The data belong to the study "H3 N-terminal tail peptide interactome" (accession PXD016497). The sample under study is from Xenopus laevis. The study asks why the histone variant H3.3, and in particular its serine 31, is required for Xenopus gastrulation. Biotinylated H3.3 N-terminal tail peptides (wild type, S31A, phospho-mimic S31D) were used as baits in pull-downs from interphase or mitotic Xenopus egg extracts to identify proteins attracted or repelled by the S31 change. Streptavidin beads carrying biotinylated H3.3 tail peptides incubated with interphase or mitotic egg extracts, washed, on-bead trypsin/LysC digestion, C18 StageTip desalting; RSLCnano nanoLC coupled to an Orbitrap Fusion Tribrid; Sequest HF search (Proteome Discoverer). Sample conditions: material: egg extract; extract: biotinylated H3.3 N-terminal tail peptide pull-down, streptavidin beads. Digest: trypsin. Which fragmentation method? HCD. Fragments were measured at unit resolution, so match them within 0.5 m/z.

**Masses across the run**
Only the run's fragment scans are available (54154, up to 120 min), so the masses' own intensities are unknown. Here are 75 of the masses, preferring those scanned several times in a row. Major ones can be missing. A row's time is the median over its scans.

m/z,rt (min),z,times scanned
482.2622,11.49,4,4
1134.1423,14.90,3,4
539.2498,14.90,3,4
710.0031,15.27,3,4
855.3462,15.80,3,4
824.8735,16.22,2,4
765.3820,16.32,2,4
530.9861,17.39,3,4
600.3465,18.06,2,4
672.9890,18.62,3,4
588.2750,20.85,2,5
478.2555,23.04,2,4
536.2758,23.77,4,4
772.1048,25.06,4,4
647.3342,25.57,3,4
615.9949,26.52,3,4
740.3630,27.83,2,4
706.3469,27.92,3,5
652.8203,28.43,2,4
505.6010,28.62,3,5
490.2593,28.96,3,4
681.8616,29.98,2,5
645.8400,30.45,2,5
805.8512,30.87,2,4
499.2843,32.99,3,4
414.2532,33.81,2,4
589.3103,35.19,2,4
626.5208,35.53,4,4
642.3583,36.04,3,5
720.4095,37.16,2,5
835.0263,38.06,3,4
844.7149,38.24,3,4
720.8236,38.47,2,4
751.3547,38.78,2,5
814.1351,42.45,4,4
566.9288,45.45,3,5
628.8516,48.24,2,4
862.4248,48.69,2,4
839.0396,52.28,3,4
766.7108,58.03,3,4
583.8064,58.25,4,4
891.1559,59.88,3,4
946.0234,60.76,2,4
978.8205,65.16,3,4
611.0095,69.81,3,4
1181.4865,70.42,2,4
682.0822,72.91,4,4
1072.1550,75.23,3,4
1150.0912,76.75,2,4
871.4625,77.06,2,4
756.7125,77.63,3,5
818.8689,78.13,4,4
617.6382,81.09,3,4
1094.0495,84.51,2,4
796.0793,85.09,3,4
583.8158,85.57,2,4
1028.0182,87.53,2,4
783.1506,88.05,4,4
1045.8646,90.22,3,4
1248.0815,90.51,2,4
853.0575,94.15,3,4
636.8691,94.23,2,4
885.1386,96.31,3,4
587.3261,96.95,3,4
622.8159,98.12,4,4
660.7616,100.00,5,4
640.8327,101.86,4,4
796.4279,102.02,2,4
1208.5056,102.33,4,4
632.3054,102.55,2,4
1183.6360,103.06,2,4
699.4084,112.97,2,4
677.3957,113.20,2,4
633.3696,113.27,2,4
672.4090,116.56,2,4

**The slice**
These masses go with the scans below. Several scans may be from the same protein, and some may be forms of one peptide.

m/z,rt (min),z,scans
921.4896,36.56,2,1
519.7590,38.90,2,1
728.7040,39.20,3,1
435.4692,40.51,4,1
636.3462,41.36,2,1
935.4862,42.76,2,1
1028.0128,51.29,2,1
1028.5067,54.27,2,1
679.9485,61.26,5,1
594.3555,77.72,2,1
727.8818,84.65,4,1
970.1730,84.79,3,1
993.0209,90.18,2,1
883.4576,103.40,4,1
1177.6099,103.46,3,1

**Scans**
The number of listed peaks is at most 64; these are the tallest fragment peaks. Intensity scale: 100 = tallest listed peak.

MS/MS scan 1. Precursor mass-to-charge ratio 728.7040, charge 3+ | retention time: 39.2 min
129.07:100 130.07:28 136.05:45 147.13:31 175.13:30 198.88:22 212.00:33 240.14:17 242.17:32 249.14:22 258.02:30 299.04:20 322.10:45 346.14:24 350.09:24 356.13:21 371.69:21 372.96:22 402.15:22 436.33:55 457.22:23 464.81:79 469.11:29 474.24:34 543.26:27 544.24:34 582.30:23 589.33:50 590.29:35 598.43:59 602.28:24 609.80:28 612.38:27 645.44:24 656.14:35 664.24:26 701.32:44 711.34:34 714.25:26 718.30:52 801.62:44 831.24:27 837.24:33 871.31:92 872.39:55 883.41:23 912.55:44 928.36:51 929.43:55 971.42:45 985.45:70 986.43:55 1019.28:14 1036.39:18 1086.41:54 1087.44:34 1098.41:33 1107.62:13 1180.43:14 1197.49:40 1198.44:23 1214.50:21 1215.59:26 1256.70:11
Interpretation: KSPMVEQAVQTGPLEN[Deamidated]QAQK (prob. 0.90); else KSPMVEQAVQTGPLENQ[Deamidated]AQK (prob. 0.10)
The fragments leave the site open.
From: Protein LSM14 homolog B-A (lsm14b-a, Q68FI1) (or a close relative)
Annotation under the best match:
129.07 y1-H2O
871.31 b8 or y16^2
464.81 y8^2
985.45 y9
986.43 y9 iso1
436.33 b8^2
1086.41 y10
718.30 y6
928.36 y8
589.33 y5
1087.44 y10 iso1
474.24 y4
544.24 y10^2
1098.41 b10
147.13 y1
543.26 b5
831.24 y7
346.14 y3
457.22 y4-NH3
1214.50 y11
1019.28 b19^2 or y19-H2O^2
1256.70 b12

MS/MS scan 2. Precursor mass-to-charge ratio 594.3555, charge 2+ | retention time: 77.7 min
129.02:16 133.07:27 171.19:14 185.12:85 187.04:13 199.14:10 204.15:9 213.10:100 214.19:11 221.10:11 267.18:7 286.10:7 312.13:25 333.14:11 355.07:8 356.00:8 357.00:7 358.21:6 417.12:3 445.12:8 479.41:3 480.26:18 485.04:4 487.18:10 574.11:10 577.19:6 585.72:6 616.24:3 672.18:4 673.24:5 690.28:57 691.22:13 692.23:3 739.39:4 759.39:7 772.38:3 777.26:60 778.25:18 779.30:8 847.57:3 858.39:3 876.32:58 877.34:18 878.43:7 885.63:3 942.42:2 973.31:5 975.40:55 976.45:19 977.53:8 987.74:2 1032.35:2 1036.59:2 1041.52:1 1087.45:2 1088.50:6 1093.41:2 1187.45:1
Interpretation: VLVVSPLFEGK (prob. 0.99)
From: BolA family member 2 L homeolog (bola2.L, Q6GN90)
Annotation:
213.10 b2
185.12 a2
777.26 y7
876.32 y8
690.28 y6
975.40 y9
312.13 b3
976.45 y9 iso1
877.34 y8 iso1
480.26 y4 or b5-H2O
778.25 y7 iso1
129.02 y1-H2O
691.22 y6 iso1
187.04 y2-NH3
333.14 y3
204.15 y2
759.39 y7-H2O
577.19 b6-H2O
1088.50 y10
673.24 y6-NH3
672.18 y6-H2O
858.39 y8-H2O
1041.52 b10

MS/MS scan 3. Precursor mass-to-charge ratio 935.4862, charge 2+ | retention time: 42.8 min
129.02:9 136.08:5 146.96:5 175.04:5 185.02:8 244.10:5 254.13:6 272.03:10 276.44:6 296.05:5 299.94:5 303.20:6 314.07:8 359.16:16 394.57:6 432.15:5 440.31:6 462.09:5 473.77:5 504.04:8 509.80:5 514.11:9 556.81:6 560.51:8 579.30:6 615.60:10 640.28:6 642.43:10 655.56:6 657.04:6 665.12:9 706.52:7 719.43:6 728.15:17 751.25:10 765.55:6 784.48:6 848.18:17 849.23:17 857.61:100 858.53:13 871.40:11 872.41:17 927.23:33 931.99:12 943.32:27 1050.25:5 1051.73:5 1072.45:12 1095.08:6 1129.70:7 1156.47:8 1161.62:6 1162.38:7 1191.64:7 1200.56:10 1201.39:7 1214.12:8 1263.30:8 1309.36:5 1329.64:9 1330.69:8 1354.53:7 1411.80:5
Interpretation: GVPSSLEKEANGQVDLAR (prob. 0.99)
From: Dimethylarginine dimethylaminohydrolase 2 L homeolog (ddah2.L, Q66IV9)
Annotation:
857.61 y16^2
943.32 y9
872.41 y8
359.16 y3
1072.45 y10
1200.56 y11
1329.64 y12
129.02 a2
665.12 y12^2
1330.69 y12 iso1
1201.39 y11 iso1
254.13 b3
765.55 y14^2
175.04 y1

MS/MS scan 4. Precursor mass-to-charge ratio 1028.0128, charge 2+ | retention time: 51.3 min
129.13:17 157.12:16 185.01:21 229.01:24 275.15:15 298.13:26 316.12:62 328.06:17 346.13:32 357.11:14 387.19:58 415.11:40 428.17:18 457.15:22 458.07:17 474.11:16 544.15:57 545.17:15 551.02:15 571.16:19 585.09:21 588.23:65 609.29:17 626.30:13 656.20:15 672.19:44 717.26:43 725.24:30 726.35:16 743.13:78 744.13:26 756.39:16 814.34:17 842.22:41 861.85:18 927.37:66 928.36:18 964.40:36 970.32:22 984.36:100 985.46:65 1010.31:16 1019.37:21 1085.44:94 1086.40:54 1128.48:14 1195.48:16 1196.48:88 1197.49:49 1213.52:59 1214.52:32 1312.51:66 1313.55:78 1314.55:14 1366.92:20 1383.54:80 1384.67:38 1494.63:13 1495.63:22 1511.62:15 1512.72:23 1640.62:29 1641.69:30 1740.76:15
Relative to scan 1, the neutral mass is about 129.08 Da lighter. The peaks in common include that scan's y3 and y4. Moved by the same mass: that scan's y11 to 1085.44 (y10 here).
Interpretation: SPMVEQAVQTGPLENQAQK (prob. 0.99)
From: Protein LSM14 homolog B-A (lsm14b-a, Q68FI1) (or a close relative)
Annotation:
984.36 y9
1085.44 y10
1196.48 y11-NH3
1383.54 y13
743.13 b7
927.37 y8
1312.51 y12
985.46 y9 iso1
588.23 y5
316.12 b3
1213.52 y11
544.15 b5
1086.40 y10 iso1
1197.49 y11-NH3 iso1
672.19 b6
717.26 y6
842.22 b8
415.11 b4
1384.67 y13 iso1
346.13 y3
1214.52 y11 iso1
725.24 b7-H2O
1641.69 y15 iso1
1640.62 y15
744.13 b7 iso1
298.13 b3-H2O
970.32 b9
457.15 y4-NH3
185.01 b2
571.16 y5-NH3
928.36 y8 iso1
814.34 a8
328.06 y3-H2O
474.11 y4
1195.48 y11-H2O
157.12 a2
756.39 y14^2
726.35 b7-H2O iso1
545.17 b5 iso1
1511.62 y14
275.15 y2
1128.48 b11
1494.63 y14-NH3

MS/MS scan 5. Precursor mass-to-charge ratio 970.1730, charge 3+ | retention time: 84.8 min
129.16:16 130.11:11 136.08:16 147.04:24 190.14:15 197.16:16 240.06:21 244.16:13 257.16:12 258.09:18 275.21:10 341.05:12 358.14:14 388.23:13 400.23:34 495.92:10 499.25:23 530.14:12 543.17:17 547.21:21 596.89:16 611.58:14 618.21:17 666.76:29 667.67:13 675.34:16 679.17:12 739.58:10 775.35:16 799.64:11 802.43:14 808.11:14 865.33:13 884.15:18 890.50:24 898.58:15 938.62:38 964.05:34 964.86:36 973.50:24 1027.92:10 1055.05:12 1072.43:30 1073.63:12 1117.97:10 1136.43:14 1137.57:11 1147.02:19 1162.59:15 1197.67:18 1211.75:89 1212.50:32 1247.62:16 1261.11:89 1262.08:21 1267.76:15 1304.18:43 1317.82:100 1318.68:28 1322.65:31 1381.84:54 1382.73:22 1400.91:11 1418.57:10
Interpretation: LAYGPGREEVPPEEIADRELAEVLQK (prob. 0.90)
From: Protein DDI1 homolog 2 (ddi2, Q7ZYA7)
Annotation:
1317.82 b24^2
1261.11 b23^2
1211.75 b22^2
1381.84 b25^2
964.05 p-H2O^3
1072.43 b10
147.04 y1
973.50 b9
1147.02 b21^2
258.09 y2-NH3
136.08 immonium Y
358.14 b7^2
244.16 y4^2
388.23 y3
257.16 y2-H2O
1073.63 b10 iso1
1055.05 b19^2
275.21 y2

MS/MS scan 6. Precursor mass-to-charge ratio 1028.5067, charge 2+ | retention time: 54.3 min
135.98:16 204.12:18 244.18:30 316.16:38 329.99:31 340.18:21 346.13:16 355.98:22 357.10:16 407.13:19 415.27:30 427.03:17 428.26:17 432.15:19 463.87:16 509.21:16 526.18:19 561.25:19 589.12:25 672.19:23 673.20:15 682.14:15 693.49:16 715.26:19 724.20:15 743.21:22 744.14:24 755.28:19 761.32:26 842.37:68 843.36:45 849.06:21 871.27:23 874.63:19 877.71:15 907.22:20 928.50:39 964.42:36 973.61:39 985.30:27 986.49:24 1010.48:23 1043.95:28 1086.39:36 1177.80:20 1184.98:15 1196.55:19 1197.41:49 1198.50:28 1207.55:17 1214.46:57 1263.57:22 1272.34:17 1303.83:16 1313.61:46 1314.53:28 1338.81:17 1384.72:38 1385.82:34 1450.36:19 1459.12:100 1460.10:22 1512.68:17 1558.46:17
Interpretation: SPMVEQAVQTGPLEN[Deamidated]QAQK (prob. 0.50); else SPMVEQAVQTGPLENQ[Deamidated]AQK (prob. 0.40); else SPMVEQAVQTGPLENQAQ[Deamidated]K (prob. 0.05)
The fragments leave the site open.
From: Protein LSM14 homolog B-A (lsm14b-a, Q68FI1) (or a close relative)
Annotation under the best match:
842.37 b8
1214.46 y11
1313.61 y12
843.36 b8 iso1
928.50 y8
316.16 b3
1384.72 y13
1086.39 y10
1385.82 y13 iso1
415.27 b4
1314.53 y12 iso1
985.30 y9
589.12 y5
672.19 b6
743.21 b7
1196.55 y11-H2O
526.18 b5-H2O
715.26 a7
1338.81 b13
1207.55 b12-H2O
1512.68 y14
346.13 y3

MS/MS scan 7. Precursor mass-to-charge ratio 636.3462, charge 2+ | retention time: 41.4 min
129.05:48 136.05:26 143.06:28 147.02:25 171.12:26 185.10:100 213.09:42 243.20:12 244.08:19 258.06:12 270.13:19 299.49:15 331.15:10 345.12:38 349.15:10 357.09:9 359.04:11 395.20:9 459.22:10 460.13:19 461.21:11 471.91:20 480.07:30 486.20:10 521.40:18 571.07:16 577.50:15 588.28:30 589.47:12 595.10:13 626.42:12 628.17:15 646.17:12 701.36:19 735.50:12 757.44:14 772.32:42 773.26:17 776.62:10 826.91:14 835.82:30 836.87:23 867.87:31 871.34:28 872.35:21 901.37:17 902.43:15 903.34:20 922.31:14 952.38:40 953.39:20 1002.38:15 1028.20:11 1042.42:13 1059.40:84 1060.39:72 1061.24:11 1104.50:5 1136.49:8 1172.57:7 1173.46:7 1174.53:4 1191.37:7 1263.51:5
Interpretation: VLGTEAIQDPTK (prob. 0.99)
From: U4/U6 small nuclear ribonucleoprotein Prp3 (prpf3.S, A0A8J1LLJ6)
Annotation:
185.10 a2
1059.40 y10
129.05 y1-H2O
772.32 y7
213.09 b2
345.12 y3
588.28 y5
147.02 y1
460.13 y4
270.13 b3
701.36 y6
773.26 y7 iso1
901.37 y8
1002.38 y9
1042.42 y10-NH3
589.47 y5 iso1
1172.57 y11

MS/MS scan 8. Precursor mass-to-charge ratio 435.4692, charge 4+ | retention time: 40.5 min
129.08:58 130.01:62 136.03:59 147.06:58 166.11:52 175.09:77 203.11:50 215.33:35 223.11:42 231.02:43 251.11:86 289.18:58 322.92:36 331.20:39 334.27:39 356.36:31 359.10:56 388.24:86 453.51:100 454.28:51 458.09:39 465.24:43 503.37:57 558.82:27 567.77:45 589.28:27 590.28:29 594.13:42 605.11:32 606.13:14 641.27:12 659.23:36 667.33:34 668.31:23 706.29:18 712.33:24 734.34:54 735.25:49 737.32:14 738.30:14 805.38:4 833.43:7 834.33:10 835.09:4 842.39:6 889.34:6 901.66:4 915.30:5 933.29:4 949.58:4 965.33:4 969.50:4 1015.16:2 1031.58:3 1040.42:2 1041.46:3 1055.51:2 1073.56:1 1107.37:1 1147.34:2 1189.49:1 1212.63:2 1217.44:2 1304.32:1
Interpretation: SDRVFEVMVETDRR (prob. 0.99)
From: Protein-L-isoaspartate O-methyltransferase (XELAEV_18027049mg, A0A974HJA7)
Annotation:
453.51 y7^2
388.24 y6^2
175.09 y1
503.37 y8^2
359.10 b3
734.34 b6
166.11 y2^2
203.11 b2
567.77 y9^2
458.09 b4
331.20 y2
558.82 y9-H2O^2
706.29 a6
641.27 y10^2
833.43 b7
889.34 y7-NH3
805.38 a7

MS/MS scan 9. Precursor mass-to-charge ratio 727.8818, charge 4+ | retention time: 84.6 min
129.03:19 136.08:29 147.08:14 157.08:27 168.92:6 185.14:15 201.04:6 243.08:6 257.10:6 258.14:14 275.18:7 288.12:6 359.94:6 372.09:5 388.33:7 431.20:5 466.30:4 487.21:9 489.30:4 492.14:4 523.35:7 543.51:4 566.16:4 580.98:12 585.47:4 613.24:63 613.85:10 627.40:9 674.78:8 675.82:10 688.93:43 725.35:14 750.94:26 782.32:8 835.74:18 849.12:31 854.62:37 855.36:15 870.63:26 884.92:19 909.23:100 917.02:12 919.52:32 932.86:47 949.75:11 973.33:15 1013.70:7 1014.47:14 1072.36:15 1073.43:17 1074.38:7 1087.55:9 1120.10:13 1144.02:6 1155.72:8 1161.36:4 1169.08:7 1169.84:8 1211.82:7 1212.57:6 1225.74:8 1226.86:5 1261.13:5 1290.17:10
Same neutral mass as scan 5, in a different charge state and at about the same time. Recurring here: that scan's b9, b10, b22^2, b23^2, y1, y2 and y3.
Interpretation: LAYGPGREEVPPEEIADRELAEVLQK (prob. 0.99)
From: Protein DDI1 homolog 2 (ddi2, Q7ZYA7)
Annotation:
909.23 y24^3
613.24 y16^3
932.86 y25^3
688.93 y18^3
136.08 immonium Y
157.08 a2
870.63 y15^2
129.03 y1-H2O
973.33 b9
1072.36 b10
185.14 b2
855.36 b16^2
147.08 y1
258.14 y2-NH3
580.98 y15^3
487.21 y4
782.32 y7-H2O
275.18 y2
388.33 y3
1211.82 b22^2
257.10 y2-H2O
1261.13 b23^2
543.51 y9^2
585.47 b11^2

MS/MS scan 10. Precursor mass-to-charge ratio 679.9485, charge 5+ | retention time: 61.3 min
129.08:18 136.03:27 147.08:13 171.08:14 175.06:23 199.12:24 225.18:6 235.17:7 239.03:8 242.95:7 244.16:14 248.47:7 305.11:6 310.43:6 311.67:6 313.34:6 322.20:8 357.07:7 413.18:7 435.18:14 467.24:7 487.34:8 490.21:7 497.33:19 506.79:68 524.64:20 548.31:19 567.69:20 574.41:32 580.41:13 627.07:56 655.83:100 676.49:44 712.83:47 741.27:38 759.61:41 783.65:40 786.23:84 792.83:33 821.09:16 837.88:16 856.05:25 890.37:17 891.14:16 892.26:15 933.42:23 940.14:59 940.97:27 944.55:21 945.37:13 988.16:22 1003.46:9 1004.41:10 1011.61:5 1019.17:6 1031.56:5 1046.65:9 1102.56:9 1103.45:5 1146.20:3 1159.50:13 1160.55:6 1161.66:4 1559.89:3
Interpretation: VRSFGTEDRPTDRPAPPREEVYEYIIFR (prob. 0.99)
From: Protein LSM14 homolog B-A (lsm14b-a, Q68FI1) (or a close relative)
Annotation:
940.14 y15^2
627.07 y15^3
676.49 p-H2O^5
759.61 b13^2
783.65 y19^3
136.03 immonium Y
856.05 y13^2
175.06 y1
988.16 b25^3
524.64 b9^2
548.31 y4
129.08 b2^2
435.18 y3
1003.46 y7
1102.56 y8
239.03 b2-NH3
322.20 y2
490.21 b4
305.11 y2-NH3
1031.56 b9-NH3
1103.45 y8 iso1

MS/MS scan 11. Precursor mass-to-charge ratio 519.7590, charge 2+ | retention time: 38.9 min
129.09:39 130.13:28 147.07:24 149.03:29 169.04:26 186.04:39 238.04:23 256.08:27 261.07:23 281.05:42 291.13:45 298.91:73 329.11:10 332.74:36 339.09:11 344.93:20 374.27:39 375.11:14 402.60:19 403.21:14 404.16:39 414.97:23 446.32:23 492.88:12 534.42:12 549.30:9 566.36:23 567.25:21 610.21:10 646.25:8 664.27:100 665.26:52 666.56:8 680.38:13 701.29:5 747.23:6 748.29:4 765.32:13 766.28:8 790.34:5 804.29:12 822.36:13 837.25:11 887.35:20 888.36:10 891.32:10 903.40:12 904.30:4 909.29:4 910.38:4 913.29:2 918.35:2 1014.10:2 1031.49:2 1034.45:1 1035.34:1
Interpretation: [Acetyl]-SSGTPYIGSK (prob. 0.99)
From: Protein LSM14 homolog B-A (lsm14b-a, Q68FI1) (or a close relative)
Annotation:
664.27 y6
665.26 y6 iso1
291.13 y3
129.09 y1-H2O
374.27 y7-H2O^2
404.16 y4
332.74 y6^2
256.08 b3-H2O
147.07 y1
446.32 y9-H2O^2
567.25 y5
375.11 b4
765.32 y7
822.36 y8
549.30 y5-H2O
747.23 y7-H2O
909.29 y9

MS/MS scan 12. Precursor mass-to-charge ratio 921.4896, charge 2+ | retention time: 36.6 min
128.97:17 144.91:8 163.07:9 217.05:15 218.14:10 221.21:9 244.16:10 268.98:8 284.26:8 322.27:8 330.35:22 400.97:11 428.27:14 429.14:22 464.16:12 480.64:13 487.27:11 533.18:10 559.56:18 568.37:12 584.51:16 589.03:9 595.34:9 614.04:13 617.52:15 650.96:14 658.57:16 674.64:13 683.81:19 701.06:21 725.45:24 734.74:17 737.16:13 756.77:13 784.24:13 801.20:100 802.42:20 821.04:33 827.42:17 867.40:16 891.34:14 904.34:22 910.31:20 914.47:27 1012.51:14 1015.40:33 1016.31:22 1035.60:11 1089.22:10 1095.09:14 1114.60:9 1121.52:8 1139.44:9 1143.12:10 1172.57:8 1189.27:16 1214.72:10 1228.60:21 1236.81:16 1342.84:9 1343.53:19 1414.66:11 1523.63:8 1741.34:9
Interpretation: SELVANNVTLPSGEQRK (prob. 0.99)
From: Lamina associated protein 2-beta isoform (tmpo.L, O73766)
Annotation:
801.20 y7
1015.40 y9
914.47 y8
429.14 b4
1016.31 y9 iso1
1228.60 y11
827.42 b8
128.97 y1-H2O
217.05 b2
756.77 y14^2
1114.60 y10
1121.52 b11-NH3

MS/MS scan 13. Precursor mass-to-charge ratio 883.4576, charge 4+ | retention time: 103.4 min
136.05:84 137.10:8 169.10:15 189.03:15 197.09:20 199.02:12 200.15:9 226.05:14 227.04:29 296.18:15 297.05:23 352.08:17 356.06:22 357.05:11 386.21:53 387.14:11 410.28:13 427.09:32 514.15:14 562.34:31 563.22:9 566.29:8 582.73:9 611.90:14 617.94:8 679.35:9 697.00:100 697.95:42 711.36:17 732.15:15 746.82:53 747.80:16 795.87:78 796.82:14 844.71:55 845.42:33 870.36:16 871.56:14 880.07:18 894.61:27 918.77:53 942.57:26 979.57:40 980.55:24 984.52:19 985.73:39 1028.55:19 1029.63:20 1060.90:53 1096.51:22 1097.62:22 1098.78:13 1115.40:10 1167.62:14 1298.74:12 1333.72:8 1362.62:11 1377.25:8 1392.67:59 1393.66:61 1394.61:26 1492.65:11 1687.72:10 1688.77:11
Interpretation: MGYPEEAPYDAIHVGAAAPVVPQALIDQLKPGGR (prob. 0.99)
From: Protein-L-isoaspartate O-methyltransferase (XELAEV_18027049mg, A0A974HJA7)
Annotation:
697.00 y13^2
136.05 immonium Y
795.87 y15^2
1393.66 y13 iso1
1392.67 y13
844.71 y16^2
1060.90 y31^3 or b21-H2O^2
918.77 y27^3
746.82 y14^2
386.21 y4
979.57 y20^2
1097.62 y22^2
1096.51 y10
880.07 y17^2
352.08 b3
870.36 y8
189.03 b2
732.15 y22^3
514.15 y5
1167.62 y11
1688.77 y16 iso1
387.14 y4 iso1
1687.72 y16
1377.25 y27^2

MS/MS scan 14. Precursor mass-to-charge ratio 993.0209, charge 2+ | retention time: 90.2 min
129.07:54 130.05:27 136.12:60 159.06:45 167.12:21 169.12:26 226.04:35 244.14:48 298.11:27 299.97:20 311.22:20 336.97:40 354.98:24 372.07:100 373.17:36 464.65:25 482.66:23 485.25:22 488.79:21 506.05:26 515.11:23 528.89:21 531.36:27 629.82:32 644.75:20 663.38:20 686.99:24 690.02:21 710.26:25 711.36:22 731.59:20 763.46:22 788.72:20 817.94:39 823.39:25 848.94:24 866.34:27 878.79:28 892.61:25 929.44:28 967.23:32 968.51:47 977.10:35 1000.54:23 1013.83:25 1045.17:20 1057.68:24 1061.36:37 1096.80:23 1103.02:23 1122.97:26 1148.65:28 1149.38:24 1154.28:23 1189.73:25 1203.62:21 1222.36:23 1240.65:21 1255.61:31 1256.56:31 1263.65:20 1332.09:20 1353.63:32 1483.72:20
Interpretation: SDLWQTSSIGSPLQIPQK (prob. 0.90)
From: Serine/arginine repetitive matrix protein 2 isoform X1 (srrm2.S, A0A8J1LZE9)
Annotation:
372.07 y3
159.06 immonium W
817.94 b7
373.17 y3 iso1
967.23 y9
629.82 b5
823.39 y7
354.98 y3-NH3
1149.38 y11-H2O
485.25 y4
1483.72 y14

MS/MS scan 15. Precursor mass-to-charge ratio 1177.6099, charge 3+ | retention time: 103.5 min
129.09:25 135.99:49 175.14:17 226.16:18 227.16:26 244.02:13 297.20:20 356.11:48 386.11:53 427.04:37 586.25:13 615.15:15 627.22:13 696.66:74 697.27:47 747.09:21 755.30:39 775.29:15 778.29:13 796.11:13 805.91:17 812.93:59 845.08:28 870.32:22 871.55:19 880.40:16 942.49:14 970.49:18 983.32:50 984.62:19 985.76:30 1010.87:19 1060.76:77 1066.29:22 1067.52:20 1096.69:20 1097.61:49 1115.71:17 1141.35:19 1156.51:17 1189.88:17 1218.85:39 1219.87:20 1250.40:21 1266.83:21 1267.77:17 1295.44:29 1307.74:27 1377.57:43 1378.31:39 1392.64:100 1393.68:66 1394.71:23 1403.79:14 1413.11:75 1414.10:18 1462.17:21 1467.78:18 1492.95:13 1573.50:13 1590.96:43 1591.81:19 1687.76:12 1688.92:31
The same neutral mass as scan 13, in a different charge state and at about the same time. Recurring here: scan 13's y8, y10, y13, y13^2, y15^2, y16, y22^2 and y27^2.
Interpretation: MGYPEEAPYDAIHVGAAAPVVPQALIDQLKPGGR (prob. 0.99)
From: Protein-L-isoaspartate O-methyltransferase (XELAEV_18027049mg, A0A974HJA7)
Annotation:
1392.64 y13
1060.76 y31^3
1413.11 y28^2
696.66 y13^2
1393.68 y13 iso1
386.11 y4
983.32 y9
1097.61 y22^2
135.99 immonium Y
1590.96 y15
1377.57 y27^2
755.30 y7
1295.44 y12
870.32 y8
1096.69 y10
1591.81 y15 iso1
970.49 y20-H2O^2 or b19^2
1189.88 y24^2
175.14 y1
1403.79 y28-H2O^2
796.11 y15^2
1573.50 b14 or b30^2
778.29 b7
627.22 y6
1687.76 y16

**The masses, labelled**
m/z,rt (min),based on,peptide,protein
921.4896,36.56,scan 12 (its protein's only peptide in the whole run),SELVANNVTLPSGEQRK,tmpo.L (rests on one peptide)
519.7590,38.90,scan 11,[Acetyl]-SSGTPYIGSK,lsm14b-a (or a close relative)
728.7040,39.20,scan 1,KSPMVEQAVQTGPLEN[Deamidated]QAQK (site uncertain),lsm14b-a (or a close relative)
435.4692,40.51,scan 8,SDRVFEVMVETDRR,Protein-L-isoaspartate O-methyltransferase (A0A974HJA7)
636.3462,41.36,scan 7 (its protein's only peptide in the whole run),VLGTEAIQDPTK,prpf3.S (rests on one peptide)
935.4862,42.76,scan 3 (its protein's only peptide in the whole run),GVPSSLEKEANGQVDLAR,ddah2.L (rests on one peptide)
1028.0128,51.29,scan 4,SPMVEQAVQTGPLENQAQK,lsm14b-a (or a close relative)
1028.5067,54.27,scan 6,SPMVEQAVQTGPLEN[Deamidated]QAQK (site uncertain),lsm14b-a (or a close relative)
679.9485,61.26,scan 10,VRSFGTEDRPTDRPAPPREEVYEYIIFR,lsm14b-a (or a close relative)
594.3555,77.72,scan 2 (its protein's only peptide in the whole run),VLVVSPLFEGK,bola2.L (rests on one peptide)
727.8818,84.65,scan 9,LAYGPGREEVPPEEIADRELAEVLQK,ddi2
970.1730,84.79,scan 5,LAYGPGREEVPPEEIADRELAEVLQK,ddi2
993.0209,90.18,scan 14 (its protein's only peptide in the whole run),SDLWQTSSIGSPLQIPQK,srrm2.S (rests on one peptide)
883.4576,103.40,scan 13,MGYPEEAPYDAIHVGAAAPVVPQALIDQLKPGGR,Protein-L-isoaspartate O-methyltransferase (A0A974HJA7)
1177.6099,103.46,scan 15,MGYPEEAPYDAIHVGAAAPVVPQALIDQLKPGGR,Protein-L-isoaspartate O-methyltransferase (A0A974HJA7)

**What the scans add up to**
- Scans 1, 4, 6, 10 and 11: 4 peptides of Protein LSM14 homolog B-A (lsm14b-a, Q68FI1). These scans cover residues 2-11, 41-68 and 190-209 of its 422 residues. Each could also come from a close relative.
- Scans 8, 13 and 15: 2 peptides of Protein-L-isoaspartate O-methyltransferase (XELAEV_18027049mg, A0A974HJA7). These scans cover residues 99-112 and 219-252 of its 302 residues.